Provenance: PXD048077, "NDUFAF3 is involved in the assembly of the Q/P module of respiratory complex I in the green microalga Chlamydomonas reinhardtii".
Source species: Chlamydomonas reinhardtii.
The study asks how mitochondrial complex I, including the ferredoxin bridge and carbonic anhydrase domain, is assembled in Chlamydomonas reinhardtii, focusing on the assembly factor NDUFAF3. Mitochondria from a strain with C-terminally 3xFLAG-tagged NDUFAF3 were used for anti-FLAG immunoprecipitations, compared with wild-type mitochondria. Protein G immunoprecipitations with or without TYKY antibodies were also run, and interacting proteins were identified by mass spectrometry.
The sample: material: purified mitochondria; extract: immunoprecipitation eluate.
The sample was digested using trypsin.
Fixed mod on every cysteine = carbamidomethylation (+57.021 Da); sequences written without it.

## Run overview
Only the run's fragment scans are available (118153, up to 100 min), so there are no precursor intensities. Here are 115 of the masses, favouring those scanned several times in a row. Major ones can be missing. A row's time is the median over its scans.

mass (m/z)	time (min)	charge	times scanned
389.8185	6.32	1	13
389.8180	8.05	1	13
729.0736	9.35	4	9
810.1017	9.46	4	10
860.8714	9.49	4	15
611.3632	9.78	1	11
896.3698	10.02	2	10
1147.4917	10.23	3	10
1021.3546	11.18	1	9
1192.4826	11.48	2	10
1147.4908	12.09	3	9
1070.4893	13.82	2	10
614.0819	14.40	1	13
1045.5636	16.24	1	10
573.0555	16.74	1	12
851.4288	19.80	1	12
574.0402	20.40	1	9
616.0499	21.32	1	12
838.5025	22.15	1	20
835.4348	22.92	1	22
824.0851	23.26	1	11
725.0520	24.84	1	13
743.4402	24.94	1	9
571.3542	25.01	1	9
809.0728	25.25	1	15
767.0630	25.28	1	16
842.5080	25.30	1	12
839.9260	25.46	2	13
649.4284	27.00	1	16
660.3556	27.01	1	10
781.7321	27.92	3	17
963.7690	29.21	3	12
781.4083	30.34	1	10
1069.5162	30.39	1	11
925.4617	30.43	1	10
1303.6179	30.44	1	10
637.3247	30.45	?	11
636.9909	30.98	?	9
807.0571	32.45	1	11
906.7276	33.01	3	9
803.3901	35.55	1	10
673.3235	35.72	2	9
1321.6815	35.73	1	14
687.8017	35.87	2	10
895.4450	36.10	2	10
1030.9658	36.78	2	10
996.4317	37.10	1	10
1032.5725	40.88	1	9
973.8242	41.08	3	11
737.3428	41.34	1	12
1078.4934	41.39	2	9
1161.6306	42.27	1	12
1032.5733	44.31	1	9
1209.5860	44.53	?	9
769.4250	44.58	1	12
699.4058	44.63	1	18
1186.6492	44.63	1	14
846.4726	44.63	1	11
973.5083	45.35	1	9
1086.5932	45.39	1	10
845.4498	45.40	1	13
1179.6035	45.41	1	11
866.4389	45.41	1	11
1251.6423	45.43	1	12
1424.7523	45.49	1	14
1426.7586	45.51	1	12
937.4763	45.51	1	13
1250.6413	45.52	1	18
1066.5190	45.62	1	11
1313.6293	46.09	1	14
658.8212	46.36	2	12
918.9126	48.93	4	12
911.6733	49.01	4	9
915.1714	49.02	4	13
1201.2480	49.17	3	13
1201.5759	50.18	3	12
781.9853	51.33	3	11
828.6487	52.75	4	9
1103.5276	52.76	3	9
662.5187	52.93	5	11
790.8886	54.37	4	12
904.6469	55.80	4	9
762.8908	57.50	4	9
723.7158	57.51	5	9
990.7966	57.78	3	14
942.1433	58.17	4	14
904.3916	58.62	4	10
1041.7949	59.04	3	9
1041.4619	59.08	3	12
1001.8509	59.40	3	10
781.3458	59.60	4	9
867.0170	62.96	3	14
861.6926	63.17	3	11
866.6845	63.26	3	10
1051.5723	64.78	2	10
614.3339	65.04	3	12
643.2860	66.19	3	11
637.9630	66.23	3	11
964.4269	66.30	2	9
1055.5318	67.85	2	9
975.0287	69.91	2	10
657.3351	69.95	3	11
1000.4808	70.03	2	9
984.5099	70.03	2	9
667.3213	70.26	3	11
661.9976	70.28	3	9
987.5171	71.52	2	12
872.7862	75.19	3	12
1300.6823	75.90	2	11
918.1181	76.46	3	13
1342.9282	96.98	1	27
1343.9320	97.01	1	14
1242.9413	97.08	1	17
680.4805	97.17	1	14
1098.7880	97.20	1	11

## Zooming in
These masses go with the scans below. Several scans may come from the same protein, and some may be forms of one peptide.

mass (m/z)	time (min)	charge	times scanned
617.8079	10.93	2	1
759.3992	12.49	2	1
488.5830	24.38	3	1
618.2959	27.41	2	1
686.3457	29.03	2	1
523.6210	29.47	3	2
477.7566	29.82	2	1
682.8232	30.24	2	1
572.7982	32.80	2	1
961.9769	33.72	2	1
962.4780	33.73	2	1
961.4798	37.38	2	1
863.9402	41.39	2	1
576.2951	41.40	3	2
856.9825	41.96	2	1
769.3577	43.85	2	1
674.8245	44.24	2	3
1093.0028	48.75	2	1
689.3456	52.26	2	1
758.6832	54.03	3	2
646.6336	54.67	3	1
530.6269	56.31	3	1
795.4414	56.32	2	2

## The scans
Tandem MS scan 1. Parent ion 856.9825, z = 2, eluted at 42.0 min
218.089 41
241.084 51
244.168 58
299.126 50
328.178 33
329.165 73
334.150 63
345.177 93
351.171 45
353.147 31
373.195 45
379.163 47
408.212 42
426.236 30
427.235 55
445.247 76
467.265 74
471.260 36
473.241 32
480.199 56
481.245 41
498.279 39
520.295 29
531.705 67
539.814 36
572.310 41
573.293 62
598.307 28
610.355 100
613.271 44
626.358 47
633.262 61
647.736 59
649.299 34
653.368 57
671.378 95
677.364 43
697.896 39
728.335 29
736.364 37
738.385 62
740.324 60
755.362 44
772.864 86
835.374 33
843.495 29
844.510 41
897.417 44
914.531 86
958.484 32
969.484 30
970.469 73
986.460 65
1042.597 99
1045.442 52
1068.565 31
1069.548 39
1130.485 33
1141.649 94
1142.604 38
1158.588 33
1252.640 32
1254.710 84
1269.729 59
Sequence: VTGSVQVQATNLTLGPK, fairly confident
Peak annotations: y2 at 244.17, b4 at 345.18, b5-H2O at 426.24, internal-QVQA at 427.24, b6 at 572.31, y12-H2O 2+ at 626.36, b7-H2O at 653.37, b7 at 671.38, y8 at 843.50, y9 at 914.53, y10 at 1042.60, y11 at 1141.65, y12 at 1269.73

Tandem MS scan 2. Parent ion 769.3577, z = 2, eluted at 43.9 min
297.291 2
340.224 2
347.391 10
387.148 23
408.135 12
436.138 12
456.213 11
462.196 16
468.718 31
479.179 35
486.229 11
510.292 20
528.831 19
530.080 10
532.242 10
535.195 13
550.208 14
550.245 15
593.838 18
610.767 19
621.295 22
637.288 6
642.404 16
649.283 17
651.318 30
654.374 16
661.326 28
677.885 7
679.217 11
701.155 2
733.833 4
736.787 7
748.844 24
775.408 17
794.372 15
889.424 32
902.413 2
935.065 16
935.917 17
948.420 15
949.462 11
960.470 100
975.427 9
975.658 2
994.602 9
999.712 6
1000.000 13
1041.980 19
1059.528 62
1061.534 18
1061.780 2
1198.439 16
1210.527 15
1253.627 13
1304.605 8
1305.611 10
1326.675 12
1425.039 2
Sequence: AYDEVADYTSLYK, fairly confident
Peak annotations: b4 at 479.18, y4 at 510.29, b6 at 649.28, y12 2+ at 733.83, y7 at 889.42, y8 at 960.47, y9 at 1059.53, b11-H2O at 1210.53

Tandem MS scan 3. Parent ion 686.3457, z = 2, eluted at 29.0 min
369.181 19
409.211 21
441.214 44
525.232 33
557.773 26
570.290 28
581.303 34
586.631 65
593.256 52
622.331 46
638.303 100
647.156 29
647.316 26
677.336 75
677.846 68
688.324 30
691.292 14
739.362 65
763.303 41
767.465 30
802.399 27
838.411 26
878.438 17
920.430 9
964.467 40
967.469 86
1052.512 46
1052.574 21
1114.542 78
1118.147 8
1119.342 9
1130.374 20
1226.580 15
Sequence: EKFEVTGATFDK, confident
Peak annotations: y3 at 409.21, y10 2+ at 557.77, y5 at 581.30, y6 at 638.30, p-H2O 2+ at 677.34, y7 at 739.36, y9 at 967.47, y10 at 1114.54

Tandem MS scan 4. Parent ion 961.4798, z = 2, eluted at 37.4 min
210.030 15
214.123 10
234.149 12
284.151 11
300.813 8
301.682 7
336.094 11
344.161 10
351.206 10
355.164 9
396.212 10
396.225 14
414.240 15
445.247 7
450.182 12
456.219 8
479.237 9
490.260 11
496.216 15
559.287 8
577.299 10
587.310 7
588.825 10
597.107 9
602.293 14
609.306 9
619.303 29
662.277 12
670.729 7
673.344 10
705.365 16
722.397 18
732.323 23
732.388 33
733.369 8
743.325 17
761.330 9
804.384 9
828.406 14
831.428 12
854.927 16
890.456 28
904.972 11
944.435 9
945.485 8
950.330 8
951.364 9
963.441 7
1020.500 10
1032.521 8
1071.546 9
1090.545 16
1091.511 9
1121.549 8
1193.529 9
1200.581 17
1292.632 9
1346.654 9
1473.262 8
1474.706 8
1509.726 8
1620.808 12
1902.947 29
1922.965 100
Sequence: NVSIYQQQASALEANASK, confident
Peak annotations: y2 at 234.15, b4-H2O at 396.23, b4 at 414.24, internal-QQQA at 456.22, y5 at 490.26, b5-H2O at 559.29, b5 at 577.30, y12 2+ at 609.31, y6 at 619.30, y13 2+ at 673.34, b6 at 705.37, y7 at 732.39, y16 2+ at 854.93, y9 at 890.46, b8-NH3 at 944.44, b9 at 1032.52, y11-H2O at 1071.55, y12-NH3 at 1200.58

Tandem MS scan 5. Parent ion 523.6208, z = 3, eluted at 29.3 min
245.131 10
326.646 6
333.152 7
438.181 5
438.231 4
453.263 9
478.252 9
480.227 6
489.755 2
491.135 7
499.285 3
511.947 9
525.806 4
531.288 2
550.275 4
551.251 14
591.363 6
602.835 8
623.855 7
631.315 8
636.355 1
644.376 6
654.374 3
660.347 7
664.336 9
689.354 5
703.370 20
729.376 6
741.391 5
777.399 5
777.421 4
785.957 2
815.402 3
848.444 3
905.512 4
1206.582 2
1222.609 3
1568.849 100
Sequence: LHNDAIKADPFISK, confident
Peak annotations: y8 2+ at 453.26, b4 at 480.23, b9 2+ at 489.76, b5 at 551.25, y11 2+ at 602.84, b6 at 664.34, y6-NH3 at 689.35, b13-NH3 2+ at 703.37, y7 at 777.42, y8 at 905.51, b11 at 1222.61, p at 1568.85

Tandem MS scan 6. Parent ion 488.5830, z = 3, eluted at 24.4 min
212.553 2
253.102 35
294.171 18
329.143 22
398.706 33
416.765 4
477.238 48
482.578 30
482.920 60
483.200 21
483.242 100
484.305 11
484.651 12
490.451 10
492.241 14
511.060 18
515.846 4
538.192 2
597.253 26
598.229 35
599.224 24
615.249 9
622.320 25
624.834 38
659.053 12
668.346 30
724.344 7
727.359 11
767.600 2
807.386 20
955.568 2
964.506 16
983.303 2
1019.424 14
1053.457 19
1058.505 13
Sequence: QSFHDKVNDVFK, fairly confident
Peak annotations: internal-VND at 329.14, p-H2O 3+ at 482.58, b4-NH3 at 483.20, b5-H2O at 597.25, b5-NH3 at 598.23, b5 at 615.25, y5 at 622.32, y10 2+ at 624.83, y11 2+ at 668.35, y8 at 964.51, b9-H2O at 1053.46

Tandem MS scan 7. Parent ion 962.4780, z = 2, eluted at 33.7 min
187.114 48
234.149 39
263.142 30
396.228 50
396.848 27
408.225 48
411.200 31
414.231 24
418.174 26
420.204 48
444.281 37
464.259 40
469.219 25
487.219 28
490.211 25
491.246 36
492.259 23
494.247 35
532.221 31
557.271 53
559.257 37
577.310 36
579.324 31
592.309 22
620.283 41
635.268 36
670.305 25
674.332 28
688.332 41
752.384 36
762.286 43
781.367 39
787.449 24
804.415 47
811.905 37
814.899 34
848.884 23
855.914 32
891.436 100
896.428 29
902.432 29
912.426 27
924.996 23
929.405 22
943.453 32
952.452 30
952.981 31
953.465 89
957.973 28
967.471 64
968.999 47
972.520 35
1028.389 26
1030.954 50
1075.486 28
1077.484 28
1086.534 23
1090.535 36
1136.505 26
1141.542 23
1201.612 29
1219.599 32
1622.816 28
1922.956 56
Sequence: NVSIYQQQASALEAN[+0.9840]ASK at M+1, tentative / NVSIYQQ[+0.9840]QASALEAN[+0.9840]ASK, doubtful
The extra dalton could be deamidation or an isotope peak.
Peak annotations, assuming the first: y2 at 234.15, b4-H2O at 396.23, b4 at 414.23, y4 at 420.20, y5 at 491.25, y6 at 620.28, b6-NH3 at 688.33, y8 at 804.42, y15 2+ at 811.91, y9 at 891.44, y17-NH3 2+ at 896.43, b8-H2O at 943.45, p-H2O 2+ at 952.98, p-NH3 2+ at 953.47, y11 at 1090.54, y15 at 1622.82

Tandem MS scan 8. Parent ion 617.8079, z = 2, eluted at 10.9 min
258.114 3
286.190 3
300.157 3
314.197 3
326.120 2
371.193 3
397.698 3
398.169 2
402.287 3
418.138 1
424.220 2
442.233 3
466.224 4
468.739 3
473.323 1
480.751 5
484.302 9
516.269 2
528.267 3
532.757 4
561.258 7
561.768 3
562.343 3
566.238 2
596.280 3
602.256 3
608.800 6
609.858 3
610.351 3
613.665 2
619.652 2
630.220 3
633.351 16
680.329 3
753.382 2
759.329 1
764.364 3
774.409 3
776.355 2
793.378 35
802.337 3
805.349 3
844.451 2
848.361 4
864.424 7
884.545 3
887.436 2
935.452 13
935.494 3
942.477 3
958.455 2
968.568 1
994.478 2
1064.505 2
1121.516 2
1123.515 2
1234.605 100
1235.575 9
Sequence: LGEAACCAVKR, confident
Peak annotations: y2-NH3 at 286.19, b3 at 300.16, b4 at 371.19, y3 at 402.29, b5-H2O at 424.22, b5 at 442.23, y4 at 473.32, y9 2+ at 532.76, y10 2+ at 561.26, b6 at 602.26, p-H2O 2+ at 608.80, y5 at 633.35, y6-NH3 at 776.36, y6 at 793.38, y7 at 864.42, y8 at 935.45, y9 at 1064.51, y10 at 1121.52, p at 1234.61

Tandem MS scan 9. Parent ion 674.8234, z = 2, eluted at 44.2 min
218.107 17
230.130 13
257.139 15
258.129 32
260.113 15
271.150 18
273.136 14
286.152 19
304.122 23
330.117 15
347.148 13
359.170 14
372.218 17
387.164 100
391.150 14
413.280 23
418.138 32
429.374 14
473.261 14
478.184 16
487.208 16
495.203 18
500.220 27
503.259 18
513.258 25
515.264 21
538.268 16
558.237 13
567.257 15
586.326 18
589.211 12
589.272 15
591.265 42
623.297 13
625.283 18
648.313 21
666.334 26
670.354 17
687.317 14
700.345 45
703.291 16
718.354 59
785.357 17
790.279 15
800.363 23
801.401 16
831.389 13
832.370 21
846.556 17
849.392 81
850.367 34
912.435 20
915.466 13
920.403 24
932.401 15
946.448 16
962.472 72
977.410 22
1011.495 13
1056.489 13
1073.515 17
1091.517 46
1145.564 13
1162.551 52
Sequence: WAEIMTNMQPK, confident
Peak annotations: a2 at 230.13, a3 at 359.17, y3 at 372.22, b3 at 387.16, y4 at 503.26, y6-H2O at 700.35, y6 at 718.35, y7-H2O at 831.39, y7-NH3 at 832.37, y7 at 849.39, y8 at 962.47, b8 at 977.41, y9-H2O at 1073.52, y9 at 1091.52, y10 at 1162.55

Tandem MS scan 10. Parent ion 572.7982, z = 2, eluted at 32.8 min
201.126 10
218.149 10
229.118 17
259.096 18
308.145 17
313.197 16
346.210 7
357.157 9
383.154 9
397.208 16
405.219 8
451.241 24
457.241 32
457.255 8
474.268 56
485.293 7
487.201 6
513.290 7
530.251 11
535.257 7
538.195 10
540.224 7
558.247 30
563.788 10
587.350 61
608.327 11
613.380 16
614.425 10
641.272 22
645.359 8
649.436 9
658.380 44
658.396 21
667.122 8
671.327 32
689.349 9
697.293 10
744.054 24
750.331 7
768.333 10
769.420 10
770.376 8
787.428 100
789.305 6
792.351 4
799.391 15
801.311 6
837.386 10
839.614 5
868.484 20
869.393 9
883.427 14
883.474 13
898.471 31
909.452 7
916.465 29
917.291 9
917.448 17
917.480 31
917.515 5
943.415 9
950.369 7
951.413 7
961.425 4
Sequence: DLEEALQQAK, confident
Peak annotations: a2 at 201.13, y2 at 218.15, b2 at 229.12, y3 at 346.21, y4-NH3 at 457.24, y4 at 474.27, b4 at 487.20, b5-H2O at 540.22, b5 at 558.25, p-H2O 2+ at 563.79, y5 at 587.35, y6 at 658.40, b6 at 671.33, y7-H2O at 769.42, y7 at 787.43, b7 at 799.39, y8-H2O at 898.47, y8 at 916.47

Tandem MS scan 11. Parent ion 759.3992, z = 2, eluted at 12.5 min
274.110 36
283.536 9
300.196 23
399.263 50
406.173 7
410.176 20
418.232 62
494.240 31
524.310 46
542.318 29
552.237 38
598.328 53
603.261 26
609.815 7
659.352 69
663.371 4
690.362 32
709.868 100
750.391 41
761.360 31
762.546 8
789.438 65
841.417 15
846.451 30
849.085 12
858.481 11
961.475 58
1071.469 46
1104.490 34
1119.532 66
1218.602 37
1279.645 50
Sequence: VTVVSADGKNEGVSR, fairly confident
Peak annotations: b3 at 300.20, b4 at 399.26, y12 2+ at 609.82, y13 2+ at 659.35, y14 2+ at 709.87, p-H2O 2+ at 750.39, y7 at 789.44, y8 at 846.45, y9 at 961.48, y11 at 1119.53, y12 at 1218.60

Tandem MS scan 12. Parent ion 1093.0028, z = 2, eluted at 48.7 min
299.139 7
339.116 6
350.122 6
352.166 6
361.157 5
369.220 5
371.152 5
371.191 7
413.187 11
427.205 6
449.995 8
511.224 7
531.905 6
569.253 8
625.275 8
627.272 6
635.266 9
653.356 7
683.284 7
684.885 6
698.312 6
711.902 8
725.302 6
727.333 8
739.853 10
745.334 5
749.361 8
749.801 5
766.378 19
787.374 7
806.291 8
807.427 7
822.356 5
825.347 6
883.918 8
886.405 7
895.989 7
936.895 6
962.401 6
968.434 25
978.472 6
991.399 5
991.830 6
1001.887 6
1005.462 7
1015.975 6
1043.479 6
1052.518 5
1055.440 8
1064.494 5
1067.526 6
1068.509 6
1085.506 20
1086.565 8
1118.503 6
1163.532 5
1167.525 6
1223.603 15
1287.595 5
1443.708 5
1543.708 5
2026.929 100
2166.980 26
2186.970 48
Sequence: GTPGGSWTSMGVVSDGSYGVQR, fairly confident
Peak annotations: b5-H2O at 352.17, b7-H2O at 625.28, y7-NH3 at 749.36, y7 at 766.38, b10 at 962.40, y9 at 968.43, y20-NH3 2+ at 1005.46, y21 2+ at 1064.49, y10 at 1067.53, b12 at 1118.50, y12 at 1223.60, y20 at 2026.93

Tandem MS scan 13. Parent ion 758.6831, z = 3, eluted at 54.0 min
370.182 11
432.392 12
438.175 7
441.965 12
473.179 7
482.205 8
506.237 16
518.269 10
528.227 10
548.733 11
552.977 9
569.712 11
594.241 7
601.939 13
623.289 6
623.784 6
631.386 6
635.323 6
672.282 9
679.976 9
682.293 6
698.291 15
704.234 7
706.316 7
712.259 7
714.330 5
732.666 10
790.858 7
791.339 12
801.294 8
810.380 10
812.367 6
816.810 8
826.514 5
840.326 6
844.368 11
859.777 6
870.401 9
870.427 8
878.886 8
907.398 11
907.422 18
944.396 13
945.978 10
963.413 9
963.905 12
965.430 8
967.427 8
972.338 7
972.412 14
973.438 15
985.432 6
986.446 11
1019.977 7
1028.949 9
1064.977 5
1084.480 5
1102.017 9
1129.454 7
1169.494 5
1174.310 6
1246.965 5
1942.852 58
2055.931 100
Sequence: AFIEGGTHNTNFDGVCFYPK, fairly confident
Peak annotations: b10-NH3 2+ at 506.24, b5 at 518.27, y10 2+ at 623.78, y5 at 714.33, y13-H2O 2+ at 790.86, y13-NH3 2+ at 791.34, y7 at 870.43, y15 2+ at 878.89, y16 2+ at 907.40, y17-NH3 2+ at 963.41, y8-H2O at 967.43, y8 at 985.43, y19 2+ at 1102.02, y17 at 1942.85, y18 at 2055.93

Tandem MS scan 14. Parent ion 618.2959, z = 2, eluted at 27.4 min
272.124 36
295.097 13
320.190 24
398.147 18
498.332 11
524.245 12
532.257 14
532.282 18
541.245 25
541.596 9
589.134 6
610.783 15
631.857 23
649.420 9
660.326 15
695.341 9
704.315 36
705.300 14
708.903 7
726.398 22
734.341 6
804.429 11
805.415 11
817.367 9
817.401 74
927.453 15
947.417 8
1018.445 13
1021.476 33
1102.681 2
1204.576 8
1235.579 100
Sequence: DVGFIYHN[+0.9840]NR, leaning / DVGFIYHNN[+0.9840]R, doubtful
Same sequence; the site is what is uncertain.
Peak annotations, assuming the first: b3 at 272.12, b5 at 532.28, y4 at 541.25, b6 at 695.34, y5 at 704.32, y6 at 817.40, b8 at 947.42, y8 at 1021.48, p at 1235.58

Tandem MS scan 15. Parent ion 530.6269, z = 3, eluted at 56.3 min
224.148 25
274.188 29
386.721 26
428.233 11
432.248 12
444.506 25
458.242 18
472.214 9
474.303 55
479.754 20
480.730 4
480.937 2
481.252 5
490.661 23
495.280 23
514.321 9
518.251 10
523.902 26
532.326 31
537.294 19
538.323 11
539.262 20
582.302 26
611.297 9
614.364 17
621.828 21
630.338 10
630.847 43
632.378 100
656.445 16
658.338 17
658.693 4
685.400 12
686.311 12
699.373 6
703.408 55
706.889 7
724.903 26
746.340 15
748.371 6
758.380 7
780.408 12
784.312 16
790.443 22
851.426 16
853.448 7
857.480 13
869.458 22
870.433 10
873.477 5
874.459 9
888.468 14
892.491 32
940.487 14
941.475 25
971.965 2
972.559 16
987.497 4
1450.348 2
Sequence: AAGLWTVTSATGTVVR, fairly confident
Peak annotations: y2 at 274.19, y8-H2O 2+ at 386.72, internal-GLWT at 458.24, y4 at 474.30, b5-H2O at 481.25, y11-H2O 2+ at 537.29, b6-H2O at 582.30, y6-H2O at 614.36, y12-H2O 2+ at 630.34, y6 at 632.38, y7-H2O at 685.40, b7 at 699.37, y7 at 703.41, y8 at 790.44, b9-H2O at 869.46, y9-H2O at 873.48, y9-NH3 at 874.46, b10-H2O at 940.49, y10-H2O at 972.56

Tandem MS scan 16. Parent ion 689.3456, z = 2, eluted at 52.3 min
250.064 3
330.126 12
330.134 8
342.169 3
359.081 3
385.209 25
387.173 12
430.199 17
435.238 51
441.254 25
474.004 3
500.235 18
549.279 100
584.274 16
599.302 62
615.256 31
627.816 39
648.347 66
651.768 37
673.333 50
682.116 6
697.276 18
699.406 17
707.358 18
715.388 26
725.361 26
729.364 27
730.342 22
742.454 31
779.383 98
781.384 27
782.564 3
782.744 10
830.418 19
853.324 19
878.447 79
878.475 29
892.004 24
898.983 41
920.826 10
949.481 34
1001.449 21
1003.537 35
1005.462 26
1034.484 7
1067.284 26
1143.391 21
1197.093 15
Sequence: DVDVAVMVGGYPR, confident
Peak annotations: b3 at 330.13, internal-VDVA at 385.21, y3 at 435.24, b5 at 500.24, y5 at 549.28, b6 at 599.30, y6 at 648.35, b7 at 730.34, y7 at 779.38, y8 at 878.45, y9 at 949.48

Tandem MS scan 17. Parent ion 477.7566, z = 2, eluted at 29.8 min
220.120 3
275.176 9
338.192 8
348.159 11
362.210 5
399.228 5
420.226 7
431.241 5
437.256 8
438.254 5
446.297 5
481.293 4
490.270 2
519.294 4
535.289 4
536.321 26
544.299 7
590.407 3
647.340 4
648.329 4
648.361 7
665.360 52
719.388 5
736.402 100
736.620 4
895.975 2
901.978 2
Sequence: AFAEVVYR, confident
Peak annotations: internal-VVY at 362.21, y3-NH3 at 420.23, y3 at 437.26, y4-NH3 at 519.29, y4 at 536.32, y5-H2O at 647.34, y5-NH3 at 648.33, y5 at 665.36, y6 at 736.40

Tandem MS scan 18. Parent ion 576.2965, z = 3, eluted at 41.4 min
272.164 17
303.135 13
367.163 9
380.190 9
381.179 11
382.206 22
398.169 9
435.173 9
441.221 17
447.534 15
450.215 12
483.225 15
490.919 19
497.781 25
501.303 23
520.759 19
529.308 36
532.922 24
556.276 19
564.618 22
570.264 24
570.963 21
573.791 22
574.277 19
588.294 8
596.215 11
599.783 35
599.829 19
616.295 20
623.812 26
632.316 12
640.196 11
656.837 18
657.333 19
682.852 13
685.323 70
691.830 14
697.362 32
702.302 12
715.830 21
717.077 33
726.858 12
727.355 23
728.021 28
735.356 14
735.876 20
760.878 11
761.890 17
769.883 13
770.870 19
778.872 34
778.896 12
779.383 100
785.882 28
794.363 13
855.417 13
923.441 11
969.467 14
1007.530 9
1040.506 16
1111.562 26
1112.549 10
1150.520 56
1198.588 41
Sequence: GLSSALSAANAVCNHVR, confident
Peak annotations: a6 at 501.30, y9 2+ at 520.76, b6 at 529.31, y10 2+ at 556.28, y11 2+ at 599.78, y13-H2O 2+ at 682.85, y5 at 685.32, y14-NH3 2+ at 726.86, b15 2+ at 727.36, y14 2+ at 735.36, y15-H2O 2+ at 769.88, y15 2+ at 778.87, y7 at 855.42, y8 at 969.47, y9 at 1040.51, y10 at 1111.56, y11 at 1198.59

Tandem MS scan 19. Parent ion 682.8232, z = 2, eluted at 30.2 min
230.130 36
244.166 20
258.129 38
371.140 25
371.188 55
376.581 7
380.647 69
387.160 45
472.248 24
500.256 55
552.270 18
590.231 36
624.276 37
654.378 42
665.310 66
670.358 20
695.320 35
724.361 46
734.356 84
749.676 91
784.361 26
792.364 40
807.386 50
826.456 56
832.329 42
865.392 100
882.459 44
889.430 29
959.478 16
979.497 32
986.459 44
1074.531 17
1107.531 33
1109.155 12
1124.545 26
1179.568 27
Against scan 9, this peptide measures about 16.00 Da heavier. The peaks in common include that scan's b3. Moved by the same mass: scan 9's y6 to 734.36, y7 to 865.39, y9 to 1107.53.
Sequence: WAEIMTNM[+15.9949]QPK, confident
Peak annotations: a2 at 230.13, y2 at 244.17, b3 at 387.16, b4 at 500.26, y6-CH4SO at 670.36, y6 at 734.36, y7 at 865.39, y9 at 1107.53

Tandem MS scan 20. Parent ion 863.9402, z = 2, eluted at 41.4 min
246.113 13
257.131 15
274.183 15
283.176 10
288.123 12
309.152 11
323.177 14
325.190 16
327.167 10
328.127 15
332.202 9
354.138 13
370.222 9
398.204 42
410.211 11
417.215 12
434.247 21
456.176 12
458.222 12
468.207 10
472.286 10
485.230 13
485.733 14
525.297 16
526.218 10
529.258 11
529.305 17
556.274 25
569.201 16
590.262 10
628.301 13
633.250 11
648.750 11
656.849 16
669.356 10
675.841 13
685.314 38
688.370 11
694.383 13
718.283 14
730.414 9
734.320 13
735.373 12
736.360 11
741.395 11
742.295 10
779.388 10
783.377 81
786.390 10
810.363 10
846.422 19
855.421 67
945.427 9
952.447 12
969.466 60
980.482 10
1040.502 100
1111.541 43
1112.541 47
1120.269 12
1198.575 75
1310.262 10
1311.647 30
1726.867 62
The same neutral mass as scan 18, at another charge and at about the same time. Recurring here: that scan's y5, y7, y8, y9, y10, y10 2+, y11 and y14 2+.
Sequence: GLSSALSAANAVCNHVR, confident
Peak annotations: y2 at 274.18, b4-H2O at 327.17, b5-H2O at 398.20, y8 2+ at 485.23, y8 2+ isotope at 485.73, y4 at 525.30, b6 at 529.31, y10 2+ at 556.27, b8-H2O at 669.36, y5 at 685.31, y14 2+ at 735.37, y7 at 855.42, y8-NH3 at 952.45, y8 at 969.47, y9 at 1040.50, y10 at 1111.54, y10 isotope at 1112.54, y11 at 1198.58, y12 at 1311.65, p at 1726.87

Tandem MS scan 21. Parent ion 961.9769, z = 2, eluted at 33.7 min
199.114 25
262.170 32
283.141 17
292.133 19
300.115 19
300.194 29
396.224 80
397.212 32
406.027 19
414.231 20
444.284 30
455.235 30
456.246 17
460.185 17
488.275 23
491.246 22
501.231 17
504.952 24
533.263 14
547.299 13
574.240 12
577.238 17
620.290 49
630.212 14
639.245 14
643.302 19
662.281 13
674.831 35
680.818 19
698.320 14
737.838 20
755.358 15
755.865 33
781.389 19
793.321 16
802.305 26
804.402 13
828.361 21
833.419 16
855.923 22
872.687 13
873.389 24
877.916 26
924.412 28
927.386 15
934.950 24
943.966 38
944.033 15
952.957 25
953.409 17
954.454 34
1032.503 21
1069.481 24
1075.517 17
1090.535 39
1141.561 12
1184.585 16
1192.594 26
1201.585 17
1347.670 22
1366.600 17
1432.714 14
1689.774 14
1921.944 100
Sequence: none found

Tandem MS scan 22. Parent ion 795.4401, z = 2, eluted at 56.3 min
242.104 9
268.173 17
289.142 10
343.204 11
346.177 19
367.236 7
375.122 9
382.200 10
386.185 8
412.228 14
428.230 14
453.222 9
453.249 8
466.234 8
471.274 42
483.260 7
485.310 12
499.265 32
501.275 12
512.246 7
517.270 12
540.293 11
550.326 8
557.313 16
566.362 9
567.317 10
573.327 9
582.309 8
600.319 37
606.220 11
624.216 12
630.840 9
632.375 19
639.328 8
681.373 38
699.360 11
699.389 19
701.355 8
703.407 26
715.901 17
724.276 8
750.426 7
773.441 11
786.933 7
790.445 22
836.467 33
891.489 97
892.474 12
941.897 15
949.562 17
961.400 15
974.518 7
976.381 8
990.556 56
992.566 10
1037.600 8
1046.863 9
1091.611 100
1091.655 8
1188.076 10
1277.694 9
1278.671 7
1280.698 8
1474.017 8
The same neutral mass as scan 15, in a different charge state and at about the same time. Shared peaks include scan 15's b7, y6, y7 and y8.
Sequence: AAGLWTVTSATGTVVR, fairly confident
Peak annotations: internal-AGLW at 428.23, a5 at 471.27, b5 at 499.27, b6-H2O at 582.31, b6 at 600.32, y12-NH3 2+ at 630.84, y6 at 632.38, b7-H2O at 681.37, b7 at 699.39, y7 at 703.41, p-NH3 2+ at 786.93, y8 at 790.45, y9 at 891.49, y10 at 990.56, y11 at 1091.61, y12 at 1277.69

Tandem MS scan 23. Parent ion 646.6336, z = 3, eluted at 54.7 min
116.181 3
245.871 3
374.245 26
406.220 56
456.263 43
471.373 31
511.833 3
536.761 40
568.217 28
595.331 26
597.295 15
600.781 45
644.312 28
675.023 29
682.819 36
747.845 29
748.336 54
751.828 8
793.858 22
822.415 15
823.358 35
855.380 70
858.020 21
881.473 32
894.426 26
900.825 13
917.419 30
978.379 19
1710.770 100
Sequence: DLSQMYQDSHMLDLNK, fairly confident
Peak annotations: y3 at 374.25, y9 2+ at 536.76, y10 2+ at 600.78, y12 2+ at 747.85, y14 2+ at 855.38

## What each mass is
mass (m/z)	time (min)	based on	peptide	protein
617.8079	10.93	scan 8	LGEAACCAVKR	FAD-binding domain-containing protein (A8JAG1)
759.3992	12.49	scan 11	VTVVSADGKNEGVSR	ODA11
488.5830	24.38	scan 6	QSFHDKVNDVFK	Putative NADH:ubiquinone oxidoreductase 17.8 kDa subunit (Q6V505)
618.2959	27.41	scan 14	DVGFIYHN[+0.9840]NR (site uncertain)	Putative NADH:ubiquinone oxidoreductase 17.8 kDa subunit (Q6V505)
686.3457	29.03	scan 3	EKFEVTGATFDK	FAD-binding domain-containing protein (A8JAG1)
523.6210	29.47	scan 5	LHNDAIKADPFISK	FAD-binding domain-containing protein (A8JAG1)
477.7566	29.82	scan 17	AFAEVVYR	FAD-binding domain-containing protein (A8JAG1)
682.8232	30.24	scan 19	WAEIMTNM[+15.9949]QPK	FAD-binding domain-containing protein (A8JAG1)
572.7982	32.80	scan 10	DLEEALQQAK	-
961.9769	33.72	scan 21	no label	-
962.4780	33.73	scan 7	NVSIYQQQASALEAN[+0.9840]ASK at M+1 (uncertain)	Malate dehydrogenase (A0A2K3E3Q0)
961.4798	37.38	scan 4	NVSIYQQQASALEANASK	Malate dehydrogenase (A0A2K3E3Q0)
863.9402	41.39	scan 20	GLSSALSAANAVCNHVR	Malate dehydrogenase (A0A2K3E3Q0)
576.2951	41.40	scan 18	GLSSALSAANAVCNHVR	Malate dehydrogenase (A0A2K3E3Q0)
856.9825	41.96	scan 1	VTGSVQVQATNLTLGPK	Uncharacterized protein (A8HPF4)
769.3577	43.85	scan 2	AYDEVADYTSLYK	ODA11
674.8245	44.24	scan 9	WAEIMTNMQPK	FAD-binding domain-containing protein (A8JAG1)
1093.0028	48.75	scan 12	GTPGGSWTSMGVVSDGSYGVQR	Malate dehydrogenase (A0A2K3E3Q0)
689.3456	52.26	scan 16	DVDVAVMVGGYPR	Malate dehydrogenase (A0A2K3E3Q0)
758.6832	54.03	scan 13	AFIEGGTHNTNFDGVCFYPK	FAD-binding domain-containing protein (A8JAG1)
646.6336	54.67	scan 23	DLSQMYQDSHMLDLNK	ODA11
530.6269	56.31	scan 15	AAGLWTVTSATGTVVR	FAD-binding domain-containing protein (A8JAG1)
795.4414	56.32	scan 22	AAGLWTVTSATGTVVR	FAD-binding domain-containing protein (A8JAG1)

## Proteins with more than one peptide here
- Scans 2, 11 and 23: 3 peptides of Dynein alpha chain, flagellar outer arm (ODA11, Q39610). These scans cover residues 207-222, 473-487 and 2659-2671 of its 4499 residues.
- Scans 3, 5, 8, 9, 13, 15, 17, 19 and 22: 7 peptides of FAD-binding domain-containing protein (CHLRE_16g690431v5, A8JAG1). These scans cover residues 153-163, 183-210, 242-261, 304-317, 414-421 and 444-454 of its 494 residues.
- Scans 4, 7, 12, 16, 18 and 20: 4 peptides of Malate dehydrogenase (CHLRE_02g145800v5, A0A2K3E3Q0). These scans cover residues 110-122, 135-152, 265-281 and 286-307 of its 360 residues.
- Scans 6 and 14: 2 peptides of Putative NADH:ubiquinone oxidoreductase 17.8 kDa subunit (CHLRE_12g555150v5, Q6V505). These scans cover residues 9-20 and 118-127 of its 155 residues.